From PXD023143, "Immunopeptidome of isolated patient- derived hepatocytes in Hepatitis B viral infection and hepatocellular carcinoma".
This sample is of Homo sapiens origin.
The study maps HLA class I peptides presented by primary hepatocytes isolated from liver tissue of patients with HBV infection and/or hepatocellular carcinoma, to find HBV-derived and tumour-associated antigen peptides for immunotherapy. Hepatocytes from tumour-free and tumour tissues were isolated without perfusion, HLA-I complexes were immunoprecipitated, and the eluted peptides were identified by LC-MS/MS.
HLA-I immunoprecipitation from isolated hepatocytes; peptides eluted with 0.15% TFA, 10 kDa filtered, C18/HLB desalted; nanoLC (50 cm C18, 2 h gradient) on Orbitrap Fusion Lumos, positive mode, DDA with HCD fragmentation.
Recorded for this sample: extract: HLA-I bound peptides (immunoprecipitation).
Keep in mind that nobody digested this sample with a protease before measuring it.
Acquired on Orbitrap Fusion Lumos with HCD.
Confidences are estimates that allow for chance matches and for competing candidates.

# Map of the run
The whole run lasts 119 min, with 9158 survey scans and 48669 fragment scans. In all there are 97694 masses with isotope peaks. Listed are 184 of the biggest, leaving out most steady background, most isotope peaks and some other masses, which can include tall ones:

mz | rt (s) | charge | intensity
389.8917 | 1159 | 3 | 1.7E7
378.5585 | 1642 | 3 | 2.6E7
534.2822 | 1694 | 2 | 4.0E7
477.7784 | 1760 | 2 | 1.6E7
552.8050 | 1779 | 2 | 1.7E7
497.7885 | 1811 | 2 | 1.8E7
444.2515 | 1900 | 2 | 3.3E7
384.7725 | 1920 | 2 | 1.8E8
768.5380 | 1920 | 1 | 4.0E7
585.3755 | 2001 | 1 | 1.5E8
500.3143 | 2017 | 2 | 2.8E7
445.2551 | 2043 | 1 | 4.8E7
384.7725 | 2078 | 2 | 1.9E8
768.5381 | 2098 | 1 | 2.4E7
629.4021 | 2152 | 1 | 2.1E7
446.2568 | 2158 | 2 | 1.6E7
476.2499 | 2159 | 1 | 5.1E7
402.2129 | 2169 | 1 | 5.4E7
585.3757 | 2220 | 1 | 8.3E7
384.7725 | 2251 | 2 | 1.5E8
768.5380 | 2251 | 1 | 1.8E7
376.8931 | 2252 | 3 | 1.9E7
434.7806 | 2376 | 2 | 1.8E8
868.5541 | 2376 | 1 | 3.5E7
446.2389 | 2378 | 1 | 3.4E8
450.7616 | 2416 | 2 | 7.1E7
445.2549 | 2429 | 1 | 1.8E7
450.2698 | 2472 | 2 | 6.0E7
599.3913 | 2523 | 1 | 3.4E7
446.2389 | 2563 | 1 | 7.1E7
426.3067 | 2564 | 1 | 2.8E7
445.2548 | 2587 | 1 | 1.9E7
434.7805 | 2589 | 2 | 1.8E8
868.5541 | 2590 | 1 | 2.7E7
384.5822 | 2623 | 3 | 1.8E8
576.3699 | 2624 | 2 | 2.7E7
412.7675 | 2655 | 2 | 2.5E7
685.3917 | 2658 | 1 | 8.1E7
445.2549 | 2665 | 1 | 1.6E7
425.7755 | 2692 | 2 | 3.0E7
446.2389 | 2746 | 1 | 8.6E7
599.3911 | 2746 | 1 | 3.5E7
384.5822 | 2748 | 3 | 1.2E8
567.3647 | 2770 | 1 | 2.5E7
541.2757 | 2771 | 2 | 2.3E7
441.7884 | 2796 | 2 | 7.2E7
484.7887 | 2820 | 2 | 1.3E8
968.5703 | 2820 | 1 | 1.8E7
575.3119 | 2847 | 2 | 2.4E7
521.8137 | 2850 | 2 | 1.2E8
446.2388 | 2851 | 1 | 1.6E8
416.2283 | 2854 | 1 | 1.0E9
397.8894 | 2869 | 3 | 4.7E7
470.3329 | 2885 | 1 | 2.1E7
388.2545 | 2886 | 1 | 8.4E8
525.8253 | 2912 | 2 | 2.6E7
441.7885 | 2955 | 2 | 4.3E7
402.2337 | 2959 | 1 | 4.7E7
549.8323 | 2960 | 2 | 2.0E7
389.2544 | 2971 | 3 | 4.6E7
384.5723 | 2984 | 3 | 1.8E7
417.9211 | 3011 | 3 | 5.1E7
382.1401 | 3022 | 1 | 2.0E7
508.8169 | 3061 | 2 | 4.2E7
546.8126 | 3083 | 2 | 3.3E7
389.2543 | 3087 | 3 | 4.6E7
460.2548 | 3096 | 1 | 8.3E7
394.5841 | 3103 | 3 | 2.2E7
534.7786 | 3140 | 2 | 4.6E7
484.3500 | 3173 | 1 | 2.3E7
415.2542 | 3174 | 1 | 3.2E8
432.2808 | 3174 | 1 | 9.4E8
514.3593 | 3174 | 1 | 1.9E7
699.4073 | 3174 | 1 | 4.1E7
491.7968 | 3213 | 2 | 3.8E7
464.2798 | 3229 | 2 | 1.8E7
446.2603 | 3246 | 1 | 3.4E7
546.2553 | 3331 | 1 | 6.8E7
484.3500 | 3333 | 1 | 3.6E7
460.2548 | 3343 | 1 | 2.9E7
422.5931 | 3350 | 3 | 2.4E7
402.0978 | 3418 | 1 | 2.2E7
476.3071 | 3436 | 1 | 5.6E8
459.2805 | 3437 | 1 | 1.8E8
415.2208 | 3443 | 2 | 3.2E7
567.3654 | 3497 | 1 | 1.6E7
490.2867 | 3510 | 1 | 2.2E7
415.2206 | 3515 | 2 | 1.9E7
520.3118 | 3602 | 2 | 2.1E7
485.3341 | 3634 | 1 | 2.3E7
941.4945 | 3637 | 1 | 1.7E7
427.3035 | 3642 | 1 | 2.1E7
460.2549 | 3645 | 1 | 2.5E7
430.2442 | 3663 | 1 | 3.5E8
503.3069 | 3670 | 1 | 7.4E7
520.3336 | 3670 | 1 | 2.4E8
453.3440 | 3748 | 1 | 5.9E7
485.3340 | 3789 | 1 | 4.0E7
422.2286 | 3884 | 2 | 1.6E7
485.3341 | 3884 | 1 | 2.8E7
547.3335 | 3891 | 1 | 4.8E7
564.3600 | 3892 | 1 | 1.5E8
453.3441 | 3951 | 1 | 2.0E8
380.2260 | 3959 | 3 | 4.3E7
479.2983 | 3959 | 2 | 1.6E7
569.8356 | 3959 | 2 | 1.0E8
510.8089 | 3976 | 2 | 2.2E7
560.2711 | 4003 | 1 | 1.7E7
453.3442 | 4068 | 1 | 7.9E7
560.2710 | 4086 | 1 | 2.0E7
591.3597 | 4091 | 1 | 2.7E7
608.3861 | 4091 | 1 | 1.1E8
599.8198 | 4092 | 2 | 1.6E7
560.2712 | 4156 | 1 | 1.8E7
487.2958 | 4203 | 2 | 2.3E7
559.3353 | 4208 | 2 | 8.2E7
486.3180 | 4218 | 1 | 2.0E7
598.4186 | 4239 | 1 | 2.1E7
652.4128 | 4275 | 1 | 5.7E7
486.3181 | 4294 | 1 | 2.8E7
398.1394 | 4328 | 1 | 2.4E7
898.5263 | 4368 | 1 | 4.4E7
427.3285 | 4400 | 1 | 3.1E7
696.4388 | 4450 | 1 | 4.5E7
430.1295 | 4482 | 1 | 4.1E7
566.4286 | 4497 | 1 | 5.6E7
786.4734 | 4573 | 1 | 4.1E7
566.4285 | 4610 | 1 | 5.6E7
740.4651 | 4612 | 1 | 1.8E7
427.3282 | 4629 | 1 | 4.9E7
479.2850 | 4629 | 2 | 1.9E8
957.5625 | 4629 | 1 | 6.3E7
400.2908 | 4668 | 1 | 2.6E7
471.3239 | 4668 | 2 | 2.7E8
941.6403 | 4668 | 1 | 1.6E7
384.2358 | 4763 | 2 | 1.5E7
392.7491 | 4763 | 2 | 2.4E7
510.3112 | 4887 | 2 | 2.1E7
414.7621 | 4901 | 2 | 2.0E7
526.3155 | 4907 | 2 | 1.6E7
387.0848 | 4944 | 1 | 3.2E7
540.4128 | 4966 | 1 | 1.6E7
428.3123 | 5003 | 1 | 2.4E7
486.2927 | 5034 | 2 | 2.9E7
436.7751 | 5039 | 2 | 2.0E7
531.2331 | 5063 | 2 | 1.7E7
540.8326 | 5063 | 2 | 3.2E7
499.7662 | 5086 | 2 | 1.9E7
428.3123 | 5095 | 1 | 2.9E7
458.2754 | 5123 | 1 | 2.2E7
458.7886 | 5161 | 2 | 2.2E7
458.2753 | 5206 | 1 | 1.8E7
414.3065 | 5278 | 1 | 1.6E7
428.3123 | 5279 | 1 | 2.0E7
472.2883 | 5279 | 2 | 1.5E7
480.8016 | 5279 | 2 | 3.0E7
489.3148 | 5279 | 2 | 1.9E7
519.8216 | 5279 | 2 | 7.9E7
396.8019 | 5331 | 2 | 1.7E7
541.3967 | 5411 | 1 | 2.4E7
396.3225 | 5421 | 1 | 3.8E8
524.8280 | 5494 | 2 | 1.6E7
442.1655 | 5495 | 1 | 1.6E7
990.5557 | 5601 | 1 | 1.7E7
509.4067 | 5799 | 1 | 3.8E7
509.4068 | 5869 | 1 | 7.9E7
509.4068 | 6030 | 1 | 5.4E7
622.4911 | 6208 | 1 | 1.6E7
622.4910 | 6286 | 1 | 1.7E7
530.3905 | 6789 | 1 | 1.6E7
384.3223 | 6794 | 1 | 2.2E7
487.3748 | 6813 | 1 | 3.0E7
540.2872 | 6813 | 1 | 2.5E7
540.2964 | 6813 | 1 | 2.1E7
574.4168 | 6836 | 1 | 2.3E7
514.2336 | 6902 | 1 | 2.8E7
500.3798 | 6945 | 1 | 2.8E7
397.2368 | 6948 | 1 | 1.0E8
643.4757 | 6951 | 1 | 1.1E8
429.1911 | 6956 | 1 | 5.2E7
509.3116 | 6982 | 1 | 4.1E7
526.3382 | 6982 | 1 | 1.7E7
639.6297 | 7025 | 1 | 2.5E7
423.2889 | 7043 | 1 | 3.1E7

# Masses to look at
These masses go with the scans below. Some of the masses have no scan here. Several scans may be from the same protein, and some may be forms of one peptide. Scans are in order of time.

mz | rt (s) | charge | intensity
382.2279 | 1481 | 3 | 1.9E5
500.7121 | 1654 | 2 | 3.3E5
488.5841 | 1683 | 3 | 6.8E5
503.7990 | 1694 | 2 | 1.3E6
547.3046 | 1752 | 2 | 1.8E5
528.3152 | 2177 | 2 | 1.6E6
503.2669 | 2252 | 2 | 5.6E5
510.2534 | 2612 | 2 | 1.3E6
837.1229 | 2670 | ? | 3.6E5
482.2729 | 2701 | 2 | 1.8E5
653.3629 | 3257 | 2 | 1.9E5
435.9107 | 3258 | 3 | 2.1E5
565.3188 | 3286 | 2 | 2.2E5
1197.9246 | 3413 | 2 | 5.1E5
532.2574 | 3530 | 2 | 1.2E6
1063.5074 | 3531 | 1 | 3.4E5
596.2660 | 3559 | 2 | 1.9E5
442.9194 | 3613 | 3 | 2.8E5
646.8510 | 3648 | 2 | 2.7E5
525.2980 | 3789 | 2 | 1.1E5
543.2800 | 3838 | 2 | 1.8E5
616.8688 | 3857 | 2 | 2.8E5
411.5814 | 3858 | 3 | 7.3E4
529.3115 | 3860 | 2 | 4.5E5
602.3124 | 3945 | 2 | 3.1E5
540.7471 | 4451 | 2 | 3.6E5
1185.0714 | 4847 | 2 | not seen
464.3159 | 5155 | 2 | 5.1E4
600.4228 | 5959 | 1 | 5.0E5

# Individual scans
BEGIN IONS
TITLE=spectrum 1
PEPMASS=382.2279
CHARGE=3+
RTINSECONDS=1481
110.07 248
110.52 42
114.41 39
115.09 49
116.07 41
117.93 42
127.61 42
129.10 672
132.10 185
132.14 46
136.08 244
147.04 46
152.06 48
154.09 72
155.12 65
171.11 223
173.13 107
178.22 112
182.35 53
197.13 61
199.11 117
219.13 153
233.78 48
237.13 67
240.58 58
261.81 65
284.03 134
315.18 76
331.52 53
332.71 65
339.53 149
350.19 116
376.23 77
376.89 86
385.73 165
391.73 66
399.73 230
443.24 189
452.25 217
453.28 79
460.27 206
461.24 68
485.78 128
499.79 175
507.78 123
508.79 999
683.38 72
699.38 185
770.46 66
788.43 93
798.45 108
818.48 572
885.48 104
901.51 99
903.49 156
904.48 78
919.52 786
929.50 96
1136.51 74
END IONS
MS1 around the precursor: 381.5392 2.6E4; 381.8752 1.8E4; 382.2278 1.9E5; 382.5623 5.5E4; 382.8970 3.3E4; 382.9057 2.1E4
Fragment annotation: 132.10 = y_1 +L; 219.13 = y_2 +S; 818.48 = y_7; 919.52 = y_8 +T; 460.27 = y_8++; 508.79 = y_9++ +P; 339.53 = y_9+++; 699.38 = b_6; 350.19 = b_6++; 901.51 = y_8-H2O; 499.79 = y_9-H2O++; 199.11 = b_4-NH3++; 376.23 = precursor-H2O+++
What it could be:
#1 KPTSERKVSL - fairly confident, 95%
From: Kinetochore protein NDC80 homolog (NDC80, O14777)

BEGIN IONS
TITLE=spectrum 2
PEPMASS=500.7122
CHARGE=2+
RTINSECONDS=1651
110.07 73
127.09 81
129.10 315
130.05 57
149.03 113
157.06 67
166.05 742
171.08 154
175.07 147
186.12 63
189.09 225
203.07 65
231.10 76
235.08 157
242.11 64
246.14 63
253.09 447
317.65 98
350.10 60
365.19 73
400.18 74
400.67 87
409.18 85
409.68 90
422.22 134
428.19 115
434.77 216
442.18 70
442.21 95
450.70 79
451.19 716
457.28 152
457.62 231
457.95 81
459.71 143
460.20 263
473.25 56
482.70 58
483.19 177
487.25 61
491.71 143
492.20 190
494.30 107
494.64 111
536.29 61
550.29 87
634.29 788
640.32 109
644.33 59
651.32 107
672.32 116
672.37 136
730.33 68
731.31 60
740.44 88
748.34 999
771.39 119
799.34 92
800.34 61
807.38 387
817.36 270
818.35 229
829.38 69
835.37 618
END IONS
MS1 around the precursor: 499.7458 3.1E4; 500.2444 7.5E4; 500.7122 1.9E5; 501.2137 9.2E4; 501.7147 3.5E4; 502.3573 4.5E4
Fragment annotation: 166.05 = y_1 +M[Oxidation]; 253.09 = y_2 +S; 365.19 = b_3 +[Gln->pyro-Glu]-QPR; 422.22 = b_4 +G; 634.29 = b_6 +PD; 317.65 = b_6++; 748.34 = b_7 +N; 835.37 = b_8 +S; 189.09 = y_2-CH4SO; 235.08 = y_2-H2O; 350.10 = y_3-NH3; 730.33 = b_7-H2O; 731.31 = b_7-NH3; 817.36 = b_8-H2O; 818.35 = b_8-NH3; 409.18 = b_8-H2O++; 807.38 = a_8; 491.71 = precursor-H2O++; 492.20 = precursor-NH3++
What it could be:
#1 [Gln->pyro-Glu]-QPRGPDNSM[Oxidation] - confident, 99%
From: Cold shock domain-containing protein E1 (CSDE1, O75534)

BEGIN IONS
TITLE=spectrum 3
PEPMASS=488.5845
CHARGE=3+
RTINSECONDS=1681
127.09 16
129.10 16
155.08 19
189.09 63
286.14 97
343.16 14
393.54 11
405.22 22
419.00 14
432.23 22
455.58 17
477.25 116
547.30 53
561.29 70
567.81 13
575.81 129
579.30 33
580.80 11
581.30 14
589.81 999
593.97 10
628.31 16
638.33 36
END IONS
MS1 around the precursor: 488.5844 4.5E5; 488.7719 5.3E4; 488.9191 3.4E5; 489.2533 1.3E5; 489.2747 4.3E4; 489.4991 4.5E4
Fragment annotation: none
What it could be: no confident match

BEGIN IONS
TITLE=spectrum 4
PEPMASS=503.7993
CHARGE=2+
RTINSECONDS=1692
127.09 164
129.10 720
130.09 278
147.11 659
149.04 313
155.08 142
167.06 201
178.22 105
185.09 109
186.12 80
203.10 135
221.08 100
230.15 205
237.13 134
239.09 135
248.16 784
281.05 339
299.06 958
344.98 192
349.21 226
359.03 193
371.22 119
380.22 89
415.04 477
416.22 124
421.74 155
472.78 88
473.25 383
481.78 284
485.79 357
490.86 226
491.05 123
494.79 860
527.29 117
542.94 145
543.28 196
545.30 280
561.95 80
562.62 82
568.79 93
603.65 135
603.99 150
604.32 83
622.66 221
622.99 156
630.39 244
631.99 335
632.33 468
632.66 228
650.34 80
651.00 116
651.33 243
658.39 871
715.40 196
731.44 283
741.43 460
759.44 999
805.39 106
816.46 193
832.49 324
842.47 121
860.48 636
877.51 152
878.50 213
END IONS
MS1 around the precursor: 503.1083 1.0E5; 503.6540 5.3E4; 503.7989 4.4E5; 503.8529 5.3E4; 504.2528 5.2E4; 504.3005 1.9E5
Fragment annotation: 147.11 = y_1 +K; 248.16 = y_2 +T; 349.21 = y_3 +T; 545.30 = b_5; 658.39 = b_6 +L; 759.44 = b_7 +T; 380.22 = b_7++; 860.48 = b_8 +T; 129.10 = y_1-H2O; 130.09 = y_1-NH3; 230.15 = y_2-H2O; 527.29 = b_5-H2O; 741.43 = b_7-H2O; 371.22 = b_7-H2O++; 842.47 = b_8-H2O; 421.74 = b_8-H2O++; 630.39 = a_6; 731.44 = a_7; 832.49 = a_8; 494.79 = precursor-H2O++; 185.09 = TT-H2O internal; 203.10 = TT internal
What it could be:
#1 RLTSSLTTK - confident, 99%
From: Cytochrome b-c1 complex subunit 2, mitochondrial (UQCRC2, P22695)

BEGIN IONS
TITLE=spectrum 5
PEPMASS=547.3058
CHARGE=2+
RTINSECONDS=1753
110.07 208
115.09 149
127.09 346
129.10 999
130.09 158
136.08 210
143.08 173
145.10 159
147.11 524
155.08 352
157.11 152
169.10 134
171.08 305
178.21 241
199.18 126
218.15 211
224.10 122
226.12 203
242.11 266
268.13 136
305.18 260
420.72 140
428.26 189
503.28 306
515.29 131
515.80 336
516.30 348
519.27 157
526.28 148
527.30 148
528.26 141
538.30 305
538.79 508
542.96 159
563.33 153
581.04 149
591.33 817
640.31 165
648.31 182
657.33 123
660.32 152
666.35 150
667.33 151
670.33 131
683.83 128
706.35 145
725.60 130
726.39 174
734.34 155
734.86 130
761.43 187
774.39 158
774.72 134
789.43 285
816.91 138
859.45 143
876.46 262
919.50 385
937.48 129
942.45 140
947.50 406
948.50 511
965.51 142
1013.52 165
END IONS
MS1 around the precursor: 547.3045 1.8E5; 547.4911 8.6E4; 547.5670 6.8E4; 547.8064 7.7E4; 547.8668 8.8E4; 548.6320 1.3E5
Fragment annotation: 147.11 = y_1 +K; 218.15 = y_2 +A; 305.18 = y_3 +S; 503.28 = y_5 +PT; 666.35 = y_6 +Y; 428.26 = b_4; 591.33 = b_5 +Y; 789.43 = b_7 +PT; 876.46 = b_8 +S; 947.50 = b_9 +A; 129.10 = y_1-H2O; 130.09 = y_1-NH3; 563.33 = a_5; 761.43 = a_7; 919.50 = a_9; 538.30 = precursor-H2O++; 538.79 = precursor-NH3++; 136.08 = imm. Y
What it could be:
#1 RSAIYPTSAK - confident, 99%
From: Mitochondrial peptide methionine sulfoxide reductase (MSRA, Q9UJ68)

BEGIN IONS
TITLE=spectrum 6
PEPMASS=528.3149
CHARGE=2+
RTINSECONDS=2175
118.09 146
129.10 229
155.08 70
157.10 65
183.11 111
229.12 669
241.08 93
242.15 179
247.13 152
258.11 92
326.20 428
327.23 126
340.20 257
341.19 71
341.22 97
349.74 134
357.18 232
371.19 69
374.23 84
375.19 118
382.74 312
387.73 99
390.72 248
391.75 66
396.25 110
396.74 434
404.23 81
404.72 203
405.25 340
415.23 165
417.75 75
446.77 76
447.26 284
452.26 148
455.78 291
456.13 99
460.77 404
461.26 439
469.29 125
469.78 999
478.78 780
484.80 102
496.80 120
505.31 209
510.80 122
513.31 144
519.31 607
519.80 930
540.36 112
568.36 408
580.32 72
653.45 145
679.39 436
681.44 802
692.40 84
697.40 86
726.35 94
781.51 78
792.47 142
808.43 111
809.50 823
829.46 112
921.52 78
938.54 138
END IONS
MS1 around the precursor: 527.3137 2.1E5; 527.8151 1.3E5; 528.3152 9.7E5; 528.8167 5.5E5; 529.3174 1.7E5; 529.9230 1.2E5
Fragment annotation: 118.09 = y_1 +V; 247.13 = y_2 +E; 375.19 = y_3 +Q; 484.80 = y_8++; 341.19 = b_3 +SPR; 469.29 = b_4 +K; 568.36 = b_5 +V; 681.44 = b_6 +L; 341.22 = b_6++; 809.50 = b_7 +Q; 405.25 = b_7++; 938.54 = b_8 +E; 469.78 = b_8++; 229.12 = y_2-H2O; 357.18 = y_3-H2O; 452.26 = b_4-NH3; 792.47 = b_7-NH3; 396.25 = b_7-H2O++; 396.74 = b_7-NH3++; 921.52 = b_8-NH3; 460.77 = b_8-H2O++; 461.26 = b_8-NH3++; 157.10 = a_2; 540.36 = a_5; 653.45 = a_6; 781.51 = a_7; 519.31 = precursor-H2O++; 519.80 = precursor-NH3++; 242.15 = LQ internal; 258.11 = QE internal; 371.19 = LQE internal
What it could be:
#1 SPRKVLQEV - confident, 99%
From: Thiol S-methyltransferase TMT1B (TMT1B, Q6UX53)

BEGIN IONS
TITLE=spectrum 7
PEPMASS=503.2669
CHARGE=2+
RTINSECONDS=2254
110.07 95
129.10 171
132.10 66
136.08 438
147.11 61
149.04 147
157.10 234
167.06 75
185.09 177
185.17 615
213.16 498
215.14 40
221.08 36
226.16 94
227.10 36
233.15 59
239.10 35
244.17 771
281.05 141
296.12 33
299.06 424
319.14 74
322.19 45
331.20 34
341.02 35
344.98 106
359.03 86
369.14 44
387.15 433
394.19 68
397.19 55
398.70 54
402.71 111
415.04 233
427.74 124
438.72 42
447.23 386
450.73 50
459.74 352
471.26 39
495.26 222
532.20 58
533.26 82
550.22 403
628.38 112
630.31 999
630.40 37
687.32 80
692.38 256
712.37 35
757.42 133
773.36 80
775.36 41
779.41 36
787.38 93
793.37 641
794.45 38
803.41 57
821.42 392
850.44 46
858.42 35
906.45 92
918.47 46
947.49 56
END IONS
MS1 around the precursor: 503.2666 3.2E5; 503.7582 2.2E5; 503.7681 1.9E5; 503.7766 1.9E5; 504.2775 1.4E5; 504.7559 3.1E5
Fragment annotation: 147.11 = y_1 +K; 244.17 = y_2 +P; 533.26 = y_5 +SSD; 630.31 = y_6 +P; 793.37 = y_7 +Y; 397.19 = y_7++; 906.45 = y_8 +L; 213.16 = b_2 +VL; 129.10 = y_1-H2O; 226.16 = y_2-H2O; 775.36 = y_7-H2O; 185.17 = a_2; 157.10 = PS-CO internal; 185.09 = PS internal; 387.15 = PSSD internal; 136.08 = imm. Y
What it could be:
#1 VLYPSSDPK - confident, 99%
From: Synaptopodin (SYNPO, Q8N3V7)

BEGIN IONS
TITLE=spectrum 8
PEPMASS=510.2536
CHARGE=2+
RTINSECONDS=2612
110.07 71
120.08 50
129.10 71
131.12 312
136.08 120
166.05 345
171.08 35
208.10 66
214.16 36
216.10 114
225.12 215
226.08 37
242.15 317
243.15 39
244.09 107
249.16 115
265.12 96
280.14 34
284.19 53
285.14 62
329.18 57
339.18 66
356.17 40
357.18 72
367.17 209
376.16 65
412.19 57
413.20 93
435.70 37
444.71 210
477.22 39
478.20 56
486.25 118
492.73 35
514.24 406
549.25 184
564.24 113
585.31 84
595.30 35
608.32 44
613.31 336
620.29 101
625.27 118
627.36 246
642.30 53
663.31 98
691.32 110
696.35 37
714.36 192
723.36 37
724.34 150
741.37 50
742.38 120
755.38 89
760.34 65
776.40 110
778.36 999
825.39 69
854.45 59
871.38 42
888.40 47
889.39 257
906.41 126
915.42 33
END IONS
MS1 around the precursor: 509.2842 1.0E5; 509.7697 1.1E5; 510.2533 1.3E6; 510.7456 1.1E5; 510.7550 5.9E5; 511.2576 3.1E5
Fragment annotation: 166.05 = y_1 +M[Oxidation]; 265.12 = y_2 +V; 412.19 = y_3 +F; 549.25 = y_4 +H; 620.29 = y_5 +A; 691.32 = y_6 +A; 778.36 = y_7 +S; 906.41 = y_8 +Q; 242.15 = b_2 +IQ; 329.18 = b_3 +S; 608.32 = b_6 +AAH; 755.38 = b_7 +F; 854.45 = b_8 +V; 714.36 = y_7-CH4SO; 760.34 = y_7-H2O; 888.40 = y_8-H2O; 889.39 = y_8-NH3; 444.71 = y_8-H2O++; 225.12 = b_2-NH3; 214.16 = a_2; 216.10 = QS internal; 280.14 = AAH internal; 285.14 = HF internal; 356.17 = AHF internal; 367.17 = SAAH internal; 110.07 = imm. H; 120.08 = imm. F
What it could be:
#1 IQSAAHFVM[Oxidation] - confident, 99%
From: Thioredoxin domain-containing protein 5 (TXNDC5, Q8NBS9)
Apparently also in the isolation window: NELVSTHGY (2+), giving 244.09 = b_2; 357.18 = b_3; 376.16 = y_3; 564.24 = y_5; 663.31 = y_6; 776.40 = y_7

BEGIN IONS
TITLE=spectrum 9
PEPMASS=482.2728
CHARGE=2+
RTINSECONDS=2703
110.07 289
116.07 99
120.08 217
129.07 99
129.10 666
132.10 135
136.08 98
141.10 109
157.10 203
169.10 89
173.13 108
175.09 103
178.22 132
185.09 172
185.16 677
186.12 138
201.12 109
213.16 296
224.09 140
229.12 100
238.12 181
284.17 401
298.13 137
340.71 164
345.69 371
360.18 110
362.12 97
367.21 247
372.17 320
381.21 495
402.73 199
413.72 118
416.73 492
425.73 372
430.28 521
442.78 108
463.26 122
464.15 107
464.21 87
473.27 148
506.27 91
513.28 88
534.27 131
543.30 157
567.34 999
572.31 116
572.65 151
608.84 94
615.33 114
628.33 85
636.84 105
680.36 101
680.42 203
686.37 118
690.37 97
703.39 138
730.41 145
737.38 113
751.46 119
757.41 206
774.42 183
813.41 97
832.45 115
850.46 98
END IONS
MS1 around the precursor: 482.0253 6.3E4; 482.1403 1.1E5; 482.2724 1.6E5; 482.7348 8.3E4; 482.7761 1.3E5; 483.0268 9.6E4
Fragment annotation: 132.10 = y_1 +L; 430.28 = y_4 +RAA; 567.34 = y_5 +H; 284.17 = y_5++; 680.42 = y_6 +L; 340.71 = y_6++; 751.46 = y_7 +A; 534.27 = b_5; 690.37 = b_6 +R; 345.69 = b_6++; 381.21 = b_7++ +A; 832.45 = b_8 +A; 416.73 = b_8++; 185.09 = a_2; 506.27 = a_5; 473.27 = precursor-H2O++; 110.07 = imm. H
What it could be:
#1 [Gln->pyro-Glu]-QTALHRAAL - confident, 99%
From: Poly [ADP-ribose] polymerase tankyrase-1 (TNKS, O95271)

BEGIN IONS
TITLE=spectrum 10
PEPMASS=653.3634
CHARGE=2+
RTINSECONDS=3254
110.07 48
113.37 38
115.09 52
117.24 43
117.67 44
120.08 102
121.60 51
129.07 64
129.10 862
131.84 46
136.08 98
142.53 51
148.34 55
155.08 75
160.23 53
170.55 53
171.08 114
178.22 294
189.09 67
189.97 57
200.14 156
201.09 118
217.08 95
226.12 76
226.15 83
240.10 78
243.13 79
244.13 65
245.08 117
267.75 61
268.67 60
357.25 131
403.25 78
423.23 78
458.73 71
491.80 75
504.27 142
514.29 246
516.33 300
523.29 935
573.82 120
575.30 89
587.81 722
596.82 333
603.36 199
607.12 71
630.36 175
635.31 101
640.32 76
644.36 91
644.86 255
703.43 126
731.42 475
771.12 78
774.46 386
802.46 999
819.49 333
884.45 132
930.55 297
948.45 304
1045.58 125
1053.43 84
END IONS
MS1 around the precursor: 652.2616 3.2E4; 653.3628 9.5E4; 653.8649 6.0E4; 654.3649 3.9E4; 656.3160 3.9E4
Fragment annotation: 504.27 = y_4; 575.30 = y_5 +A; 403.25 = b_3 +RFV; 516.33 = b_4 +L; 603.36 = b_5 +S; 731.42 = b_6 +Q; 802.46 = b_7 +A; 930.55 = b_8 +K; 1045.58 = b_9 +D; 523.29 = b_9++; 587.81 = b_10++ +E; 243.13 = y_2-H2O; 514.29 = b_9-H2O++; 703.43 = a_6; 774.46 = a_7; 644.36 = precursor-H2O++; 644.86 = precursor-NH3++; 200.14 = AK internal; 217.08 = DE-CO internal; 244.13 = KD internal; 245.08 = DE internal; 120.08 = imm. F
What it could be:
#1 RFVLSQAKDEL - confident, 99%
From: Thioredoxin domain-containing protein 5 (TXNDC5, Q8NBS9)

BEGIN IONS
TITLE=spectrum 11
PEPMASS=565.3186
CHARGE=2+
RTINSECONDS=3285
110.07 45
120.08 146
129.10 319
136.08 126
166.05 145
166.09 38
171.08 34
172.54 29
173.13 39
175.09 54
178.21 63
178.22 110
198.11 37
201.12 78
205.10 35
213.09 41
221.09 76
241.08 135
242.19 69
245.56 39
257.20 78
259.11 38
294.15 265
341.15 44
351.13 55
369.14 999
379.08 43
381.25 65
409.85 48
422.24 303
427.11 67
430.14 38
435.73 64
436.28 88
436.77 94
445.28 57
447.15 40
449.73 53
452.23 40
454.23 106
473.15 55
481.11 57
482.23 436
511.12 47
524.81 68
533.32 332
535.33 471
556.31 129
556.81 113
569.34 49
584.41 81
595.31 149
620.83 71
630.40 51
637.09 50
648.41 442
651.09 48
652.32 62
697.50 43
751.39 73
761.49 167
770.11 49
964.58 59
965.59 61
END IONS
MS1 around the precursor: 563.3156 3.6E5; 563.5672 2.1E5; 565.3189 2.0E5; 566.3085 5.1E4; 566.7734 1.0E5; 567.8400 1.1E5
Fragment annotation: 166.05 = y_1 +M[Oxidation]; 294.15 = y_2 +K; 422.24 = y_3 +K; 535.33 = y_4 +L; 648.41 = y_5 +L; 761.49 = y_6 +L; 381.25 = y_6++; 445.28 = y_7++ +Q; 241.08 = b_2 +[Gln->pyro-Glu]-QE; 369.14 = b_3 +Q; 482.23 = b_4 +L; 595.31 = b_5 +L; 964.58 = b_8 +LKK; 584.41 = y_5-CH4SO; 697.50 = y_6-CH4SO; 436.77 = y_7-NH3++; 351.13 = b_3-H2O; 213.09 = a_2; 341.15 = a_3; 454.23 = a_4; 533.32 = precursor-CH4SO++; 556.31 = precursor-H2O++; 556.81 = precursor-NH3++; 242.19 = LK internal; 257.20 = KK internal; 965.59 = b_8 M+1
What it could be:
#1 [Gln->pyro-Glu]-QEQLLLKKM[Oxidation] - confident, 99%
From: Signal transducer and activator of transcription 1-alpha/beta (STAT1, P42224)

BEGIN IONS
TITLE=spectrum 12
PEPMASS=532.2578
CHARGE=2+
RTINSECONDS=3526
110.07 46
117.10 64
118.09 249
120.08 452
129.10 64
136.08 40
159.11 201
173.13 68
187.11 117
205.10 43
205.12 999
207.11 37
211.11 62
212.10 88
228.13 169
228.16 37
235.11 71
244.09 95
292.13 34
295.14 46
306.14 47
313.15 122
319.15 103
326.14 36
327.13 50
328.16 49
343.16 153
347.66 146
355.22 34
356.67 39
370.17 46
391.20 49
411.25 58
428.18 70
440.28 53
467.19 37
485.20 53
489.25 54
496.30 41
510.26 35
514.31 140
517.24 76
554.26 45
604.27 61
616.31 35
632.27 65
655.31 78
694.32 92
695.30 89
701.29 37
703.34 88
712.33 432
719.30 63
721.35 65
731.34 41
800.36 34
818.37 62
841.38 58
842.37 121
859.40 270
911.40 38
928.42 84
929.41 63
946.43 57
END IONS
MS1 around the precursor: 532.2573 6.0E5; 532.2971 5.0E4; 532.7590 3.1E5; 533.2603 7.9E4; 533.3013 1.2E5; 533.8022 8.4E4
Fragment annotation: 118.09 = y_1 +V; 205.12 = y_2 +S; 510.26 = y_5 +TGF; 721.35 = y_7 +PN; 228.13 = b_2 +VQ; 343.16 = b_3 +D; 554.26 = b_5 +PN; 655.31 = b_6 +T; 712.33 = b_7 +G; 859.40 = b_8 +F; 946.43 = b_9 +S; 187.11 = y_2-H2O; 391.20 = y_4-H2O; 703.34 = y_7-H2O; 818.37 = y_8-H2O; 211.11 = b_2-NH3; 326.14 = b_3-NH3; 694.32 = b_7-H2O; 695.30 = b_7-NH3; 841.38 = b_8-H2O; 842.37 = b_8-NH3; 928.42 = b_9-H2O; 929.41 = b_9-NH3; 205.10 = GF internal; 207.11 = FS-CO internal; 212.10 = PN internal; 235.11 = FS internal; 244.09 = QD internal; 292.13 = GFS internal; 295.14 = PNT-H2O internal; 306.14 = TGF internal; 313.15 = PNT internal; 327.13 = DPN internal; 370.17 = PNTG internal; 428.18 = DPNT internal; 517.24 = PNTGF internal; 604.27 = PNTGFS internal; 120.08 = imm. F
What it could be:
#1 VQDPNTGFSV - confident, 98%
From: Inter-alpha-trypsin inhibitor heavy chain H1 (ITIH1, P19827)

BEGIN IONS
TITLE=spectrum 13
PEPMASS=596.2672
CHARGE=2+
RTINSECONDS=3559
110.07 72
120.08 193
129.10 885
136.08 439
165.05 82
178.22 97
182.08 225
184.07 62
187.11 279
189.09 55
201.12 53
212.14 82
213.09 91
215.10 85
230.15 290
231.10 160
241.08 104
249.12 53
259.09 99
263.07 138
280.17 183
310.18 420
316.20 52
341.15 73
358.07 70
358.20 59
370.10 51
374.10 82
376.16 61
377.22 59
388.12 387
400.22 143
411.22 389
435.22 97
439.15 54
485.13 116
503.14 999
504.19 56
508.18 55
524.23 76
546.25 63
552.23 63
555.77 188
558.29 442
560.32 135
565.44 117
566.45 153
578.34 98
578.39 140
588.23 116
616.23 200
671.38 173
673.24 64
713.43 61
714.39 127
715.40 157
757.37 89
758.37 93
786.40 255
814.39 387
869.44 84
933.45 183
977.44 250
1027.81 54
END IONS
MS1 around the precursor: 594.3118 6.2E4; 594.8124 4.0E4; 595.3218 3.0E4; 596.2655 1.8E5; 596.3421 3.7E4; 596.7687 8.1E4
Fragment annotation: 182.08 = y_1 +Y; 310.18 = y_2 +K; 411.22 = y_3 +T; 558.29 = y_4 +F; 671.38 = y_5 +L; 786.40 = y_6 +D; 933.45 = y_7 +M[Oxidation]; 259.09 = b_2 +EE; 869.44 = y_7-CH4SO; 241.08 = b_2-H2O; 388.12 = b_3-H2O; 503.14 = b_4-H2O; 616.23 = b_5-H2O; 231.10 = a_2; 212.14 = TK-H2O internal; 230.15 = TK internal; 249.12 = FT internal; 263.07 = M[Oxidation]D internal; 376.16 = M[Oxidation]DL internal; 377.22 = FTK internal; 120.08 = imm. F; 136.08 = imm. Y
What it could be:
#1 EEM[Oxidation]DLFTKY - confident, 99%
From: Serine/threonine-protein phosphatase 2A regulatory subunit B'' subunit gamma (PPP2R3C, Q969Q6)

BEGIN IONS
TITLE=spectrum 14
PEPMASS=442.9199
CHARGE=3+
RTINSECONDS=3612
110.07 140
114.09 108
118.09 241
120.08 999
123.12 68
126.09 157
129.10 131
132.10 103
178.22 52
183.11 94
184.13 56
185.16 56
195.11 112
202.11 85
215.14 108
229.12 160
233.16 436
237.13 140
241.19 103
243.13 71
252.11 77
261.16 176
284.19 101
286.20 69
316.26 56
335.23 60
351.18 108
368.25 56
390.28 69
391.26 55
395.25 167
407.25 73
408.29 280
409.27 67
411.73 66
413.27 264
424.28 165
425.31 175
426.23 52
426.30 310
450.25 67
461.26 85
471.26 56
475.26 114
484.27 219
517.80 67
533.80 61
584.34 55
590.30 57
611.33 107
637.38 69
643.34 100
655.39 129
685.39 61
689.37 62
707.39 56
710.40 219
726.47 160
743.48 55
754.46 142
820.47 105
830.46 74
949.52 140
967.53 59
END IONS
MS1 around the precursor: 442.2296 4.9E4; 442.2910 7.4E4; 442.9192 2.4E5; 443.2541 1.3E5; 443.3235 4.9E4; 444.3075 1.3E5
Fragment annotation: 118.09 = y_1 +V; 830.46 = y_7; 533.80 = y_9++ +VH; 261.16 = b_2 +FL; 611.33 = b_5 +VHN; 710.40 = b_6 +V; 967.53 = b_8 +KE; 484.27 = b_8++; 229.12 = y_2-H2O; 949.52 = b_8-H2O; 475.26 = b_8-H2O++; 233.16 = a_2; 351.18 = VHN internal; 450.25 = VHNV internal; 471.26 = NVKE internal; 110.07 = imm. H; 120.08 = imm. F
What it could be:
#1 FLVHNVKELEV - confident, 99%
From: Large ribosomal subunit protein eL32 (RPL32, P62910)

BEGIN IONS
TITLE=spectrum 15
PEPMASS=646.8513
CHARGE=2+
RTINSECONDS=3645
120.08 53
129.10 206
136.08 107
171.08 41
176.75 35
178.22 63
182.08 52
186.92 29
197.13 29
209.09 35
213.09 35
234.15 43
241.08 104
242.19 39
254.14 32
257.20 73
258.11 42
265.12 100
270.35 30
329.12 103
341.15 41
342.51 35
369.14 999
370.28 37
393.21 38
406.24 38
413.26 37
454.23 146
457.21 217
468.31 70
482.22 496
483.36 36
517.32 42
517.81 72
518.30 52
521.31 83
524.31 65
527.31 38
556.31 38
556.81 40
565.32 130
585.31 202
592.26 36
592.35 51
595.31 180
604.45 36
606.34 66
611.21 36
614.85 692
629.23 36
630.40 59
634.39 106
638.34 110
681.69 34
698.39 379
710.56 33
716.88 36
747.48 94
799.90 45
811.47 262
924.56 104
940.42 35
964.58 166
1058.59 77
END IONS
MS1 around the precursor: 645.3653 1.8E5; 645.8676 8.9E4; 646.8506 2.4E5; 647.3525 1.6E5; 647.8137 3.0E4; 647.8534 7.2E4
Against scan 11, the neutral mass is about 163.07 Da heavier. Recurring here: scan 11's b_2, b_3, b_4, b_5 and b_8. Shifted by that mass: that scan's y_1 to 329.12 (y_2 here), y_2 to 457.21 (y_3 here), y_3 to 585.31 (y_4 here), y_4 to 698.39 (y_5 here), y_5 to 811.47 (y_6 here).
Fragment annotation: 182.08 = y_1 +Y; 329.12 = y_2 +M[Oxidation]; 457.21 = y_3 +K; 585.31 = y_4 +K; 698.39 = y_5 +L; 811.47 = y_6 +L; 406.24 = y_6++; 924.56 = y_7 +L; 241.08 = b_2 +[Gln->pyro-Glu]-QE; 369.14 = b_3 +Q; 482.22 = b_4 +L; 595.31 = b_5 +L; 964.58 = b_8 +LKK; 556.31 = b_9++ +M[Oxidation]; 265.12 = y_2-CH4SO; 393.21 = y_3-CH4SO; 521.31 = y_4-CH4SO; 634.39 = y_5-CH4SO; 747.48 = y_6-CH4SO; 518.30 = y_8-NH3++; 213.09 = a_2; 341.15 = a_3; 454.23 = a_4; 614.85 = precursor-CH4SO++; 638.34 = precursor-NH3++; 242.19 = LK internal; 257.20 = KK internal; 258.11 = EQ internal; 370.28 = LKK internal; 483.36 = LLKK internal; 517.32 = LKKM[Oxidation] internal; 136.08 = imm. Y; 556.81 = b_9++ M+1
What it could be:
#1 [Gln->pyro-Glu]-QEQLLLKKM[Oxidation]Y - confident, 99%
From: Signal transducer and activator of transcription 1-alpha/beta (STAT1, P42224)

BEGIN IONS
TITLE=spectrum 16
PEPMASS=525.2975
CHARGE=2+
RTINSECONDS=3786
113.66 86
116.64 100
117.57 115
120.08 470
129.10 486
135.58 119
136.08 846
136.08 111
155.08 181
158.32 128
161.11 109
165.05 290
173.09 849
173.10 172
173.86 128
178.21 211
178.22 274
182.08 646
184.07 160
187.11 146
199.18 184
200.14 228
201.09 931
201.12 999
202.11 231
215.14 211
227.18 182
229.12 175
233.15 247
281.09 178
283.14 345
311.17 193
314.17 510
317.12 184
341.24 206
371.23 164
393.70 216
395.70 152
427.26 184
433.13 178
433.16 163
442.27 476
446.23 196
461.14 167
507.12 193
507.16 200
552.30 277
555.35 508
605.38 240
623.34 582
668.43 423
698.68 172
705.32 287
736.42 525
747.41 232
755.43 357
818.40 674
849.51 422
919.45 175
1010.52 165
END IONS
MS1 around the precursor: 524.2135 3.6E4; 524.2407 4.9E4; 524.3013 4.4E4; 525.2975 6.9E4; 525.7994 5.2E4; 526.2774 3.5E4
Fragment annotation: 182.08 = y_1 +Y; 552.30 = y_4 +KEL; 623.34 = y_5 +A; 736.42 = y_6 +L; 849.51 = y_7 +L; 201.09 = b_2 +AE; 314.17 = b_3 +L; 427.26 = b_4 +L; 755.43 = b_7 +AKE; 173.09 = a_2; 371.23 = KEL internal; 442.27 = LAKE internal; 136.08 = imm. Y
What it could be:
#1 AELLAKELY - confident, 99%
From: Protein associated with UVRAG as autophagy enhancer (RUBCNL, Q9H714)

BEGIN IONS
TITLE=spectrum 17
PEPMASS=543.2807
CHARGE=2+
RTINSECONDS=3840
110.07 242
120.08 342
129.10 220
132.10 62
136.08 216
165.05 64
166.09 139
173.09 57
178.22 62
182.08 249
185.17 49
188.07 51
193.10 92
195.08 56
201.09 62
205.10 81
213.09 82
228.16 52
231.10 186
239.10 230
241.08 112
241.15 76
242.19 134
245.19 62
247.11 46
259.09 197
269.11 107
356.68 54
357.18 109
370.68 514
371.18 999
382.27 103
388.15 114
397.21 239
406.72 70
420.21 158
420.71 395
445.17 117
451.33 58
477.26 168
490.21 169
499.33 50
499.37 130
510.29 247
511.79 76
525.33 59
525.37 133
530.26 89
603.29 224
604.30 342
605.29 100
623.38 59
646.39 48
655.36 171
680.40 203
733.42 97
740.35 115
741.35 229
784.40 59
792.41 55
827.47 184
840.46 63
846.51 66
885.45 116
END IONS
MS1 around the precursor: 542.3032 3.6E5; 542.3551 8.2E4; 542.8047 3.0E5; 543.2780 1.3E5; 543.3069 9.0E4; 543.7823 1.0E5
Fragment annotation: 182.08 = y_1 +Y; 269.11 = y_2 +S; 397.21 = y_3 +K; 510.29 = y_4 +I; 623.38 = y_5 +I; 680.40 = y_6 +G; 827.47 = y_7 +F; 259.09 = b_2 +EE; 241.08 = b_2-H2O; 388.15 = b_3-H2O; 445.17 = b_4-H2O; 231.10 = a_2; 120.08 = imm. F; 136.08 = imm. Y
What it could be:
#1 EEFGIIKSY - confident, 99%
From: Probable E3 ubiquitin-protein ligase HECTD2 (HECTD2, Q5U5R9)

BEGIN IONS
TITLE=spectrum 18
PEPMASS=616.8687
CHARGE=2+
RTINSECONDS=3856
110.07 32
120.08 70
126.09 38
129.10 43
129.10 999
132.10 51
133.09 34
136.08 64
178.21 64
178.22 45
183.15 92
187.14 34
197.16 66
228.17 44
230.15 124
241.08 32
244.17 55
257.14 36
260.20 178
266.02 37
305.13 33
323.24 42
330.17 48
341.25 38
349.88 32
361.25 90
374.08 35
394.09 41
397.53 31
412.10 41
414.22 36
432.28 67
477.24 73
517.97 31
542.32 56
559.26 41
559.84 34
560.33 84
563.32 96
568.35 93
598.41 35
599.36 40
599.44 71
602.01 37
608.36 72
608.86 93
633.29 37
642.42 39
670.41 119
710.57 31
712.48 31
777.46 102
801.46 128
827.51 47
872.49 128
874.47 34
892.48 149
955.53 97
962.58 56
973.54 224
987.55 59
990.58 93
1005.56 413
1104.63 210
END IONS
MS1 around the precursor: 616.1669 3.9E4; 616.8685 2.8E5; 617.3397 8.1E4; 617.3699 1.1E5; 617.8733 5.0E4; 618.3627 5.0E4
Fragment annotation: 132.10 = y_1 +L; 260.20 = y_2 +K; 361.25 = y_3 +T; 432.28 = y_4 +A; 563.32 = y_5 +M; 777.46 = y_7 +TI; 892.48 = y_8 +D; 1005.56 = y_9 +L; 1104.63 = y_10 +V; 228.17 = b_2 +KV; 341.25 = b_3 +L; 670.41 = b_6 +DTI; 801.46 = b_7 +M; 872.49 = b_8 +A; 973.54 = b_9 +T; 874.47 = y_8-H2O; 987.55 = y_9-H2O; 323.24 = b_3-H2O; 955.53 = b_9-H2O; 542.32 = b_10-H2O++; 642.42 = a_6; 608.36 = precursor-NH3++; 230.15 = TK internal; 330.17 = LDT internal; 608.86 = precursor-NH3++ M+1
What it could be:
#1 KVLDTIMATKL - confident, 99%
From: Protein mono-ADP-ribosyltransferase PARP14 (PARP14, Q460N5)

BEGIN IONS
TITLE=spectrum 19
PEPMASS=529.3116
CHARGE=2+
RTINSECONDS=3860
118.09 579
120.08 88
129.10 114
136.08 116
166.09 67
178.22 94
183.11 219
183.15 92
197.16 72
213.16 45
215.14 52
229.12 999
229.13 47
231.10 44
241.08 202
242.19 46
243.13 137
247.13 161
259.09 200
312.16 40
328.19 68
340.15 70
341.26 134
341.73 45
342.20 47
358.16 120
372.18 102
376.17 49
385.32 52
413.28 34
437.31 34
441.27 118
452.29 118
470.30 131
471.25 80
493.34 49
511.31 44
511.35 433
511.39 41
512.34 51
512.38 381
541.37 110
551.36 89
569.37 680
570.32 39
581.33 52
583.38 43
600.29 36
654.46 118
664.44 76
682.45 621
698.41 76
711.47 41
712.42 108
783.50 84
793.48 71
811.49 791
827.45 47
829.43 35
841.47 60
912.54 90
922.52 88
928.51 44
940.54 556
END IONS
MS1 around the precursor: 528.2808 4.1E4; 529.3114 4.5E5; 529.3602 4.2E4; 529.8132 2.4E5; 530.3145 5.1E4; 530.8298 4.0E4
Fragment annotation: 118.09 = y_1 +V; 247.13 = y_2 +E; 376.17 = y_3 +E; 242.19 = b_2 +KL; 341.26 = b_3 +V; 470.30 = b_4 +E; 569.37 = b_5 +V; 682.45 = b_6 +I; 341.73 = b_6++; 811.49 = b_7 +E; 940.54 = b_8 +E; 229.12 = y_2-H2O; 358.16 = y_3-H2O; 471.25 = y_4-H2O; 452.29 = b_4-H2O; 551.36 = b_5-H2O; 664.44 = b_6-H2O; 793.48 = b_7-H2O; 922.52 = b_8-H2O; 541.37 = a_5; 654.46 = a_6; 783.50 = a_7; 912.54 = a_8; 213.16 = LV internal; 215.14 = IE-CO internal; 231.10 = EE-CO internal; 241.08 = EE-H2O internal; 243.13 = IE internal; 259.09 = EE internal; 328.19 = VEV internal; 342.20 = LVE internal; 372.18 = IEE internal; 441.27 = LVEV internal
What it could be:
#1 KLVEVIEEV - confident, 99%
From: Shootin-1 (SHTN1, A0MZ66)

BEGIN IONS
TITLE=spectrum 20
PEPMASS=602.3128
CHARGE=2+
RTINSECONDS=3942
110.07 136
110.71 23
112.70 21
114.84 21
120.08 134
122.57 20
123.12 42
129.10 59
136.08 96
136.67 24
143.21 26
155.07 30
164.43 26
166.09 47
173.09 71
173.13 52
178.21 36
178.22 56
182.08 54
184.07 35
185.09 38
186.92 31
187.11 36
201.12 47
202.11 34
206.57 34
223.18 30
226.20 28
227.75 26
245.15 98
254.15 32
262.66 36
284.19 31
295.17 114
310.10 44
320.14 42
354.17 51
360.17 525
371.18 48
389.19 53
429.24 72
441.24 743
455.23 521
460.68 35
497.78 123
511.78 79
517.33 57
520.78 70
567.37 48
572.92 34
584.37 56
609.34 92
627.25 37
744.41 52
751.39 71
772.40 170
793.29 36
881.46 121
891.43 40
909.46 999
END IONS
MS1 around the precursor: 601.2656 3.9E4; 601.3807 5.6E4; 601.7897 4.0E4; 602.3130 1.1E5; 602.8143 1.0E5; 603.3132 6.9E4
Fragment annotation: 182.08 = y_1 +Y; 295.17 = y_2 +I; 751.39 = y_5 +RYH; 354.17 = b_3 +[Gln->pyro-Glu]-QEL; 609.34 = b_5 +VR; 772.40 = b_6 +Y; 909.46 = b_7 +H; 455.23 = b_7++; 511.78 = b_8++ +I; 744.41 = a_6; 881.46 = a_7; 110.07 = imm. H; 136.08 = imm. Y
What it could be:
#1 [Gln->pyro-Glu]-QELVRYHIY - confident, 99%
From: Stabilin-1 (STAB1, Q9NY15)

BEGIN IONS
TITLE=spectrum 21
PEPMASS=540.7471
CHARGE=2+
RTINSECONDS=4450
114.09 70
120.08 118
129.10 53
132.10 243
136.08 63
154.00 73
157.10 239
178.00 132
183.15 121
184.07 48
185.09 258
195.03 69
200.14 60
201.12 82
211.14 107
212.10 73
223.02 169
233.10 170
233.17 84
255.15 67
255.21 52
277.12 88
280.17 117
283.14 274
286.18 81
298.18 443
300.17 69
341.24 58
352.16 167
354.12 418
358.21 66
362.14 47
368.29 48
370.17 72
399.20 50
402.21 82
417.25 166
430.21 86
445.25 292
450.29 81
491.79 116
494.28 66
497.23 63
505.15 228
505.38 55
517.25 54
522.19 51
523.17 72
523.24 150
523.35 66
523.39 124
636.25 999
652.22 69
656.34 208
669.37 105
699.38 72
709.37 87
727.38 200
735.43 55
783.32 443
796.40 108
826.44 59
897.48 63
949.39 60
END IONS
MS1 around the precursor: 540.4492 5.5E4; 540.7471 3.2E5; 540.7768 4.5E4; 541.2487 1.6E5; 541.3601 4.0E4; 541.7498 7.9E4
Fragment annotation: 636.25 = y_6; 783.32 = y_7 +F; 211.14 = b_2 +PL; 298.18 = b_3 +S; 445.25 = b_4 +F; 656.34 = b_6 +PN; 280.17 = b_3-H2O; 183.15 = a_2; 417.25 = a_4; 120.08 = imm. F
What it could be:
#1 PLSFPNLCSC - leaning, 70%
From: Chromatin-remodeling ATPase INO80 (INO80, Q9ULG1), if the peptide is right

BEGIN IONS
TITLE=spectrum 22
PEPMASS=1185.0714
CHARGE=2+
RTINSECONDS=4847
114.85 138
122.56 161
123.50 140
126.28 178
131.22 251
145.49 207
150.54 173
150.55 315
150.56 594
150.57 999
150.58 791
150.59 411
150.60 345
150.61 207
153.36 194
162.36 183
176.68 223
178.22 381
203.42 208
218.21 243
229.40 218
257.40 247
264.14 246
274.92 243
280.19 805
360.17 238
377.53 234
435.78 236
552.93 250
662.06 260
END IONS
Fragment annotation: none
What it could be: none found

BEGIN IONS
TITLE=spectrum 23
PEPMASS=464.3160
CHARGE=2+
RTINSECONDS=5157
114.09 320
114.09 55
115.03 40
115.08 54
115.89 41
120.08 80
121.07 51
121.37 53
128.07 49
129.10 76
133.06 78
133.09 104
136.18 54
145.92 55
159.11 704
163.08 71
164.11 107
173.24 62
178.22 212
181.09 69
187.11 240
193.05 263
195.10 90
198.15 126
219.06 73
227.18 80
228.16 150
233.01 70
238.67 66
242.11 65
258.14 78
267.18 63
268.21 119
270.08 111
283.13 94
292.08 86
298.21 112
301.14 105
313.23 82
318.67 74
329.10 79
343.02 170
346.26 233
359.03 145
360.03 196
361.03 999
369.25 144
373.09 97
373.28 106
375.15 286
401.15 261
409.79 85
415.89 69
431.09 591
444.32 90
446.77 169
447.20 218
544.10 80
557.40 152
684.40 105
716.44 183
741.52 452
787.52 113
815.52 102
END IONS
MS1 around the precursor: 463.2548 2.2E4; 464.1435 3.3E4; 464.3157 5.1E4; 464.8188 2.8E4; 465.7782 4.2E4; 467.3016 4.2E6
Fragment annotation: 373.28 = y_3 +LLK; 444.32 = y_4 +A; 557.40 = y_5 +L; 741.52 = y_7 +AL; 187.11 = b_2 +SV; 258.14 = b_3 +A; 129.10 = y_1-H2O; 159.11 = a_2
What it could be:
#1 SVALLALLK - confident, 98%
From: Thromboxane-A synthase (TBXAS1, P24557)

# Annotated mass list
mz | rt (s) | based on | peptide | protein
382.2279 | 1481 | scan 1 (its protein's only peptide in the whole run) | KPTSERKVSL | NDC80 (rests on one peptide)
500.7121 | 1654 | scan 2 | [Gln->pyro-Glu]-QPRGPDNSM[Oxidation] | CSDE1
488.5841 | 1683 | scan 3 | not assigned | -
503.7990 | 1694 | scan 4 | RLTSSLTTK | UQCRC2
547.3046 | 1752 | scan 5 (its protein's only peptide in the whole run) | RSAIYPTSAK | MSRA (rests on one peptide)
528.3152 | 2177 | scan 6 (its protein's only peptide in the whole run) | SPRKVLQEV | TMT1B (rests on one peptide)
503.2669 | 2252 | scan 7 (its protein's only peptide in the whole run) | VLYPSSDPK | SYNPO (rests on one peptide)
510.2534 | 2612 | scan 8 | IQSAAHFVM[Oxidation] | TXNDC5
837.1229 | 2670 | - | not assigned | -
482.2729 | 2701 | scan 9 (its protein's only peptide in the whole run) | [Gln->pyro-Glu]-QTALHRAAL | TNKS (rests on one peptide)
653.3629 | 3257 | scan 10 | RFVLSQAKDEL | TXNDC5
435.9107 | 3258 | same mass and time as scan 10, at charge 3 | RFVLSQAKDEL | TXNDC5
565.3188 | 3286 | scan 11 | [Gln->pyro-Glu]-QEQLLLKKM[Oxidation] | STAT1
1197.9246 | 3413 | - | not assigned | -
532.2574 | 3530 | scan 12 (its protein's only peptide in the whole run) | VQDPNTGFSV | ITIH1 (rests on one peptide)
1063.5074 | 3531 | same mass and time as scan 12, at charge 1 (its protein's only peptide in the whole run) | VQDPNTGFSV | ITIH1 (rests on one peptide)
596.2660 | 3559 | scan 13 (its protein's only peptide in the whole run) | EEM[Oxidation]DLFTKY | PPP2R3C (rests on one peptide)
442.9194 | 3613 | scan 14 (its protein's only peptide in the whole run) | FLVHNVKELEV | RPL32 (rests on one peptide)
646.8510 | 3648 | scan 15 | [Gln->pyro-Glu]-QEQLLLKKM[Oxidation]Y | STAT1
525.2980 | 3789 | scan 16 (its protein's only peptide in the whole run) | AELLAKELY | RUBCNL (rests on one peptide)
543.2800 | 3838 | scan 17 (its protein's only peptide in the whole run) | EEFGIIKSY | HECTD2 (rests on one peptide)
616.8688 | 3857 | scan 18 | KVLDTIMATKL | PARP14
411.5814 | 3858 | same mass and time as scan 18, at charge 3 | KVLDTIMATKL | PARP14
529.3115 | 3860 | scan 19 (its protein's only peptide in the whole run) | KLVEVIEEV | SHTN1 (rests on one peptide)
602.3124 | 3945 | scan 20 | [Gln->pyro-Glu]-QELVRYHIY | STAB1
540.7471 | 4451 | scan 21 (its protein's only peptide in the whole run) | PLSFPNLCSC (uncertain) | INO80, if the peptide is right (rests on one peptide)
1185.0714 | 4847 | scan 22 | not assigned | -
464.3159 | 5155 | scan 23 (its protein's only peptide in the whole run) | SVALLALLK | TBXAS1 (rests on one peptide)
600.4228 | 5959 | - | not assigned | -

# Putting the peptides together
- Scans 8 and 10: 2 peptides of Thioredoxin domain-containing protein 5 (TXNDC5, Q8NBS9). These scans cover residues 75-83 and 422-432 of its 432 residues.
- Scans 11 and 15: 2 peptides of Signal transducer and activator of transcription 1-alpha/beta (STAT1, P42224). These scans cover residues 194-203 of its 750 residues.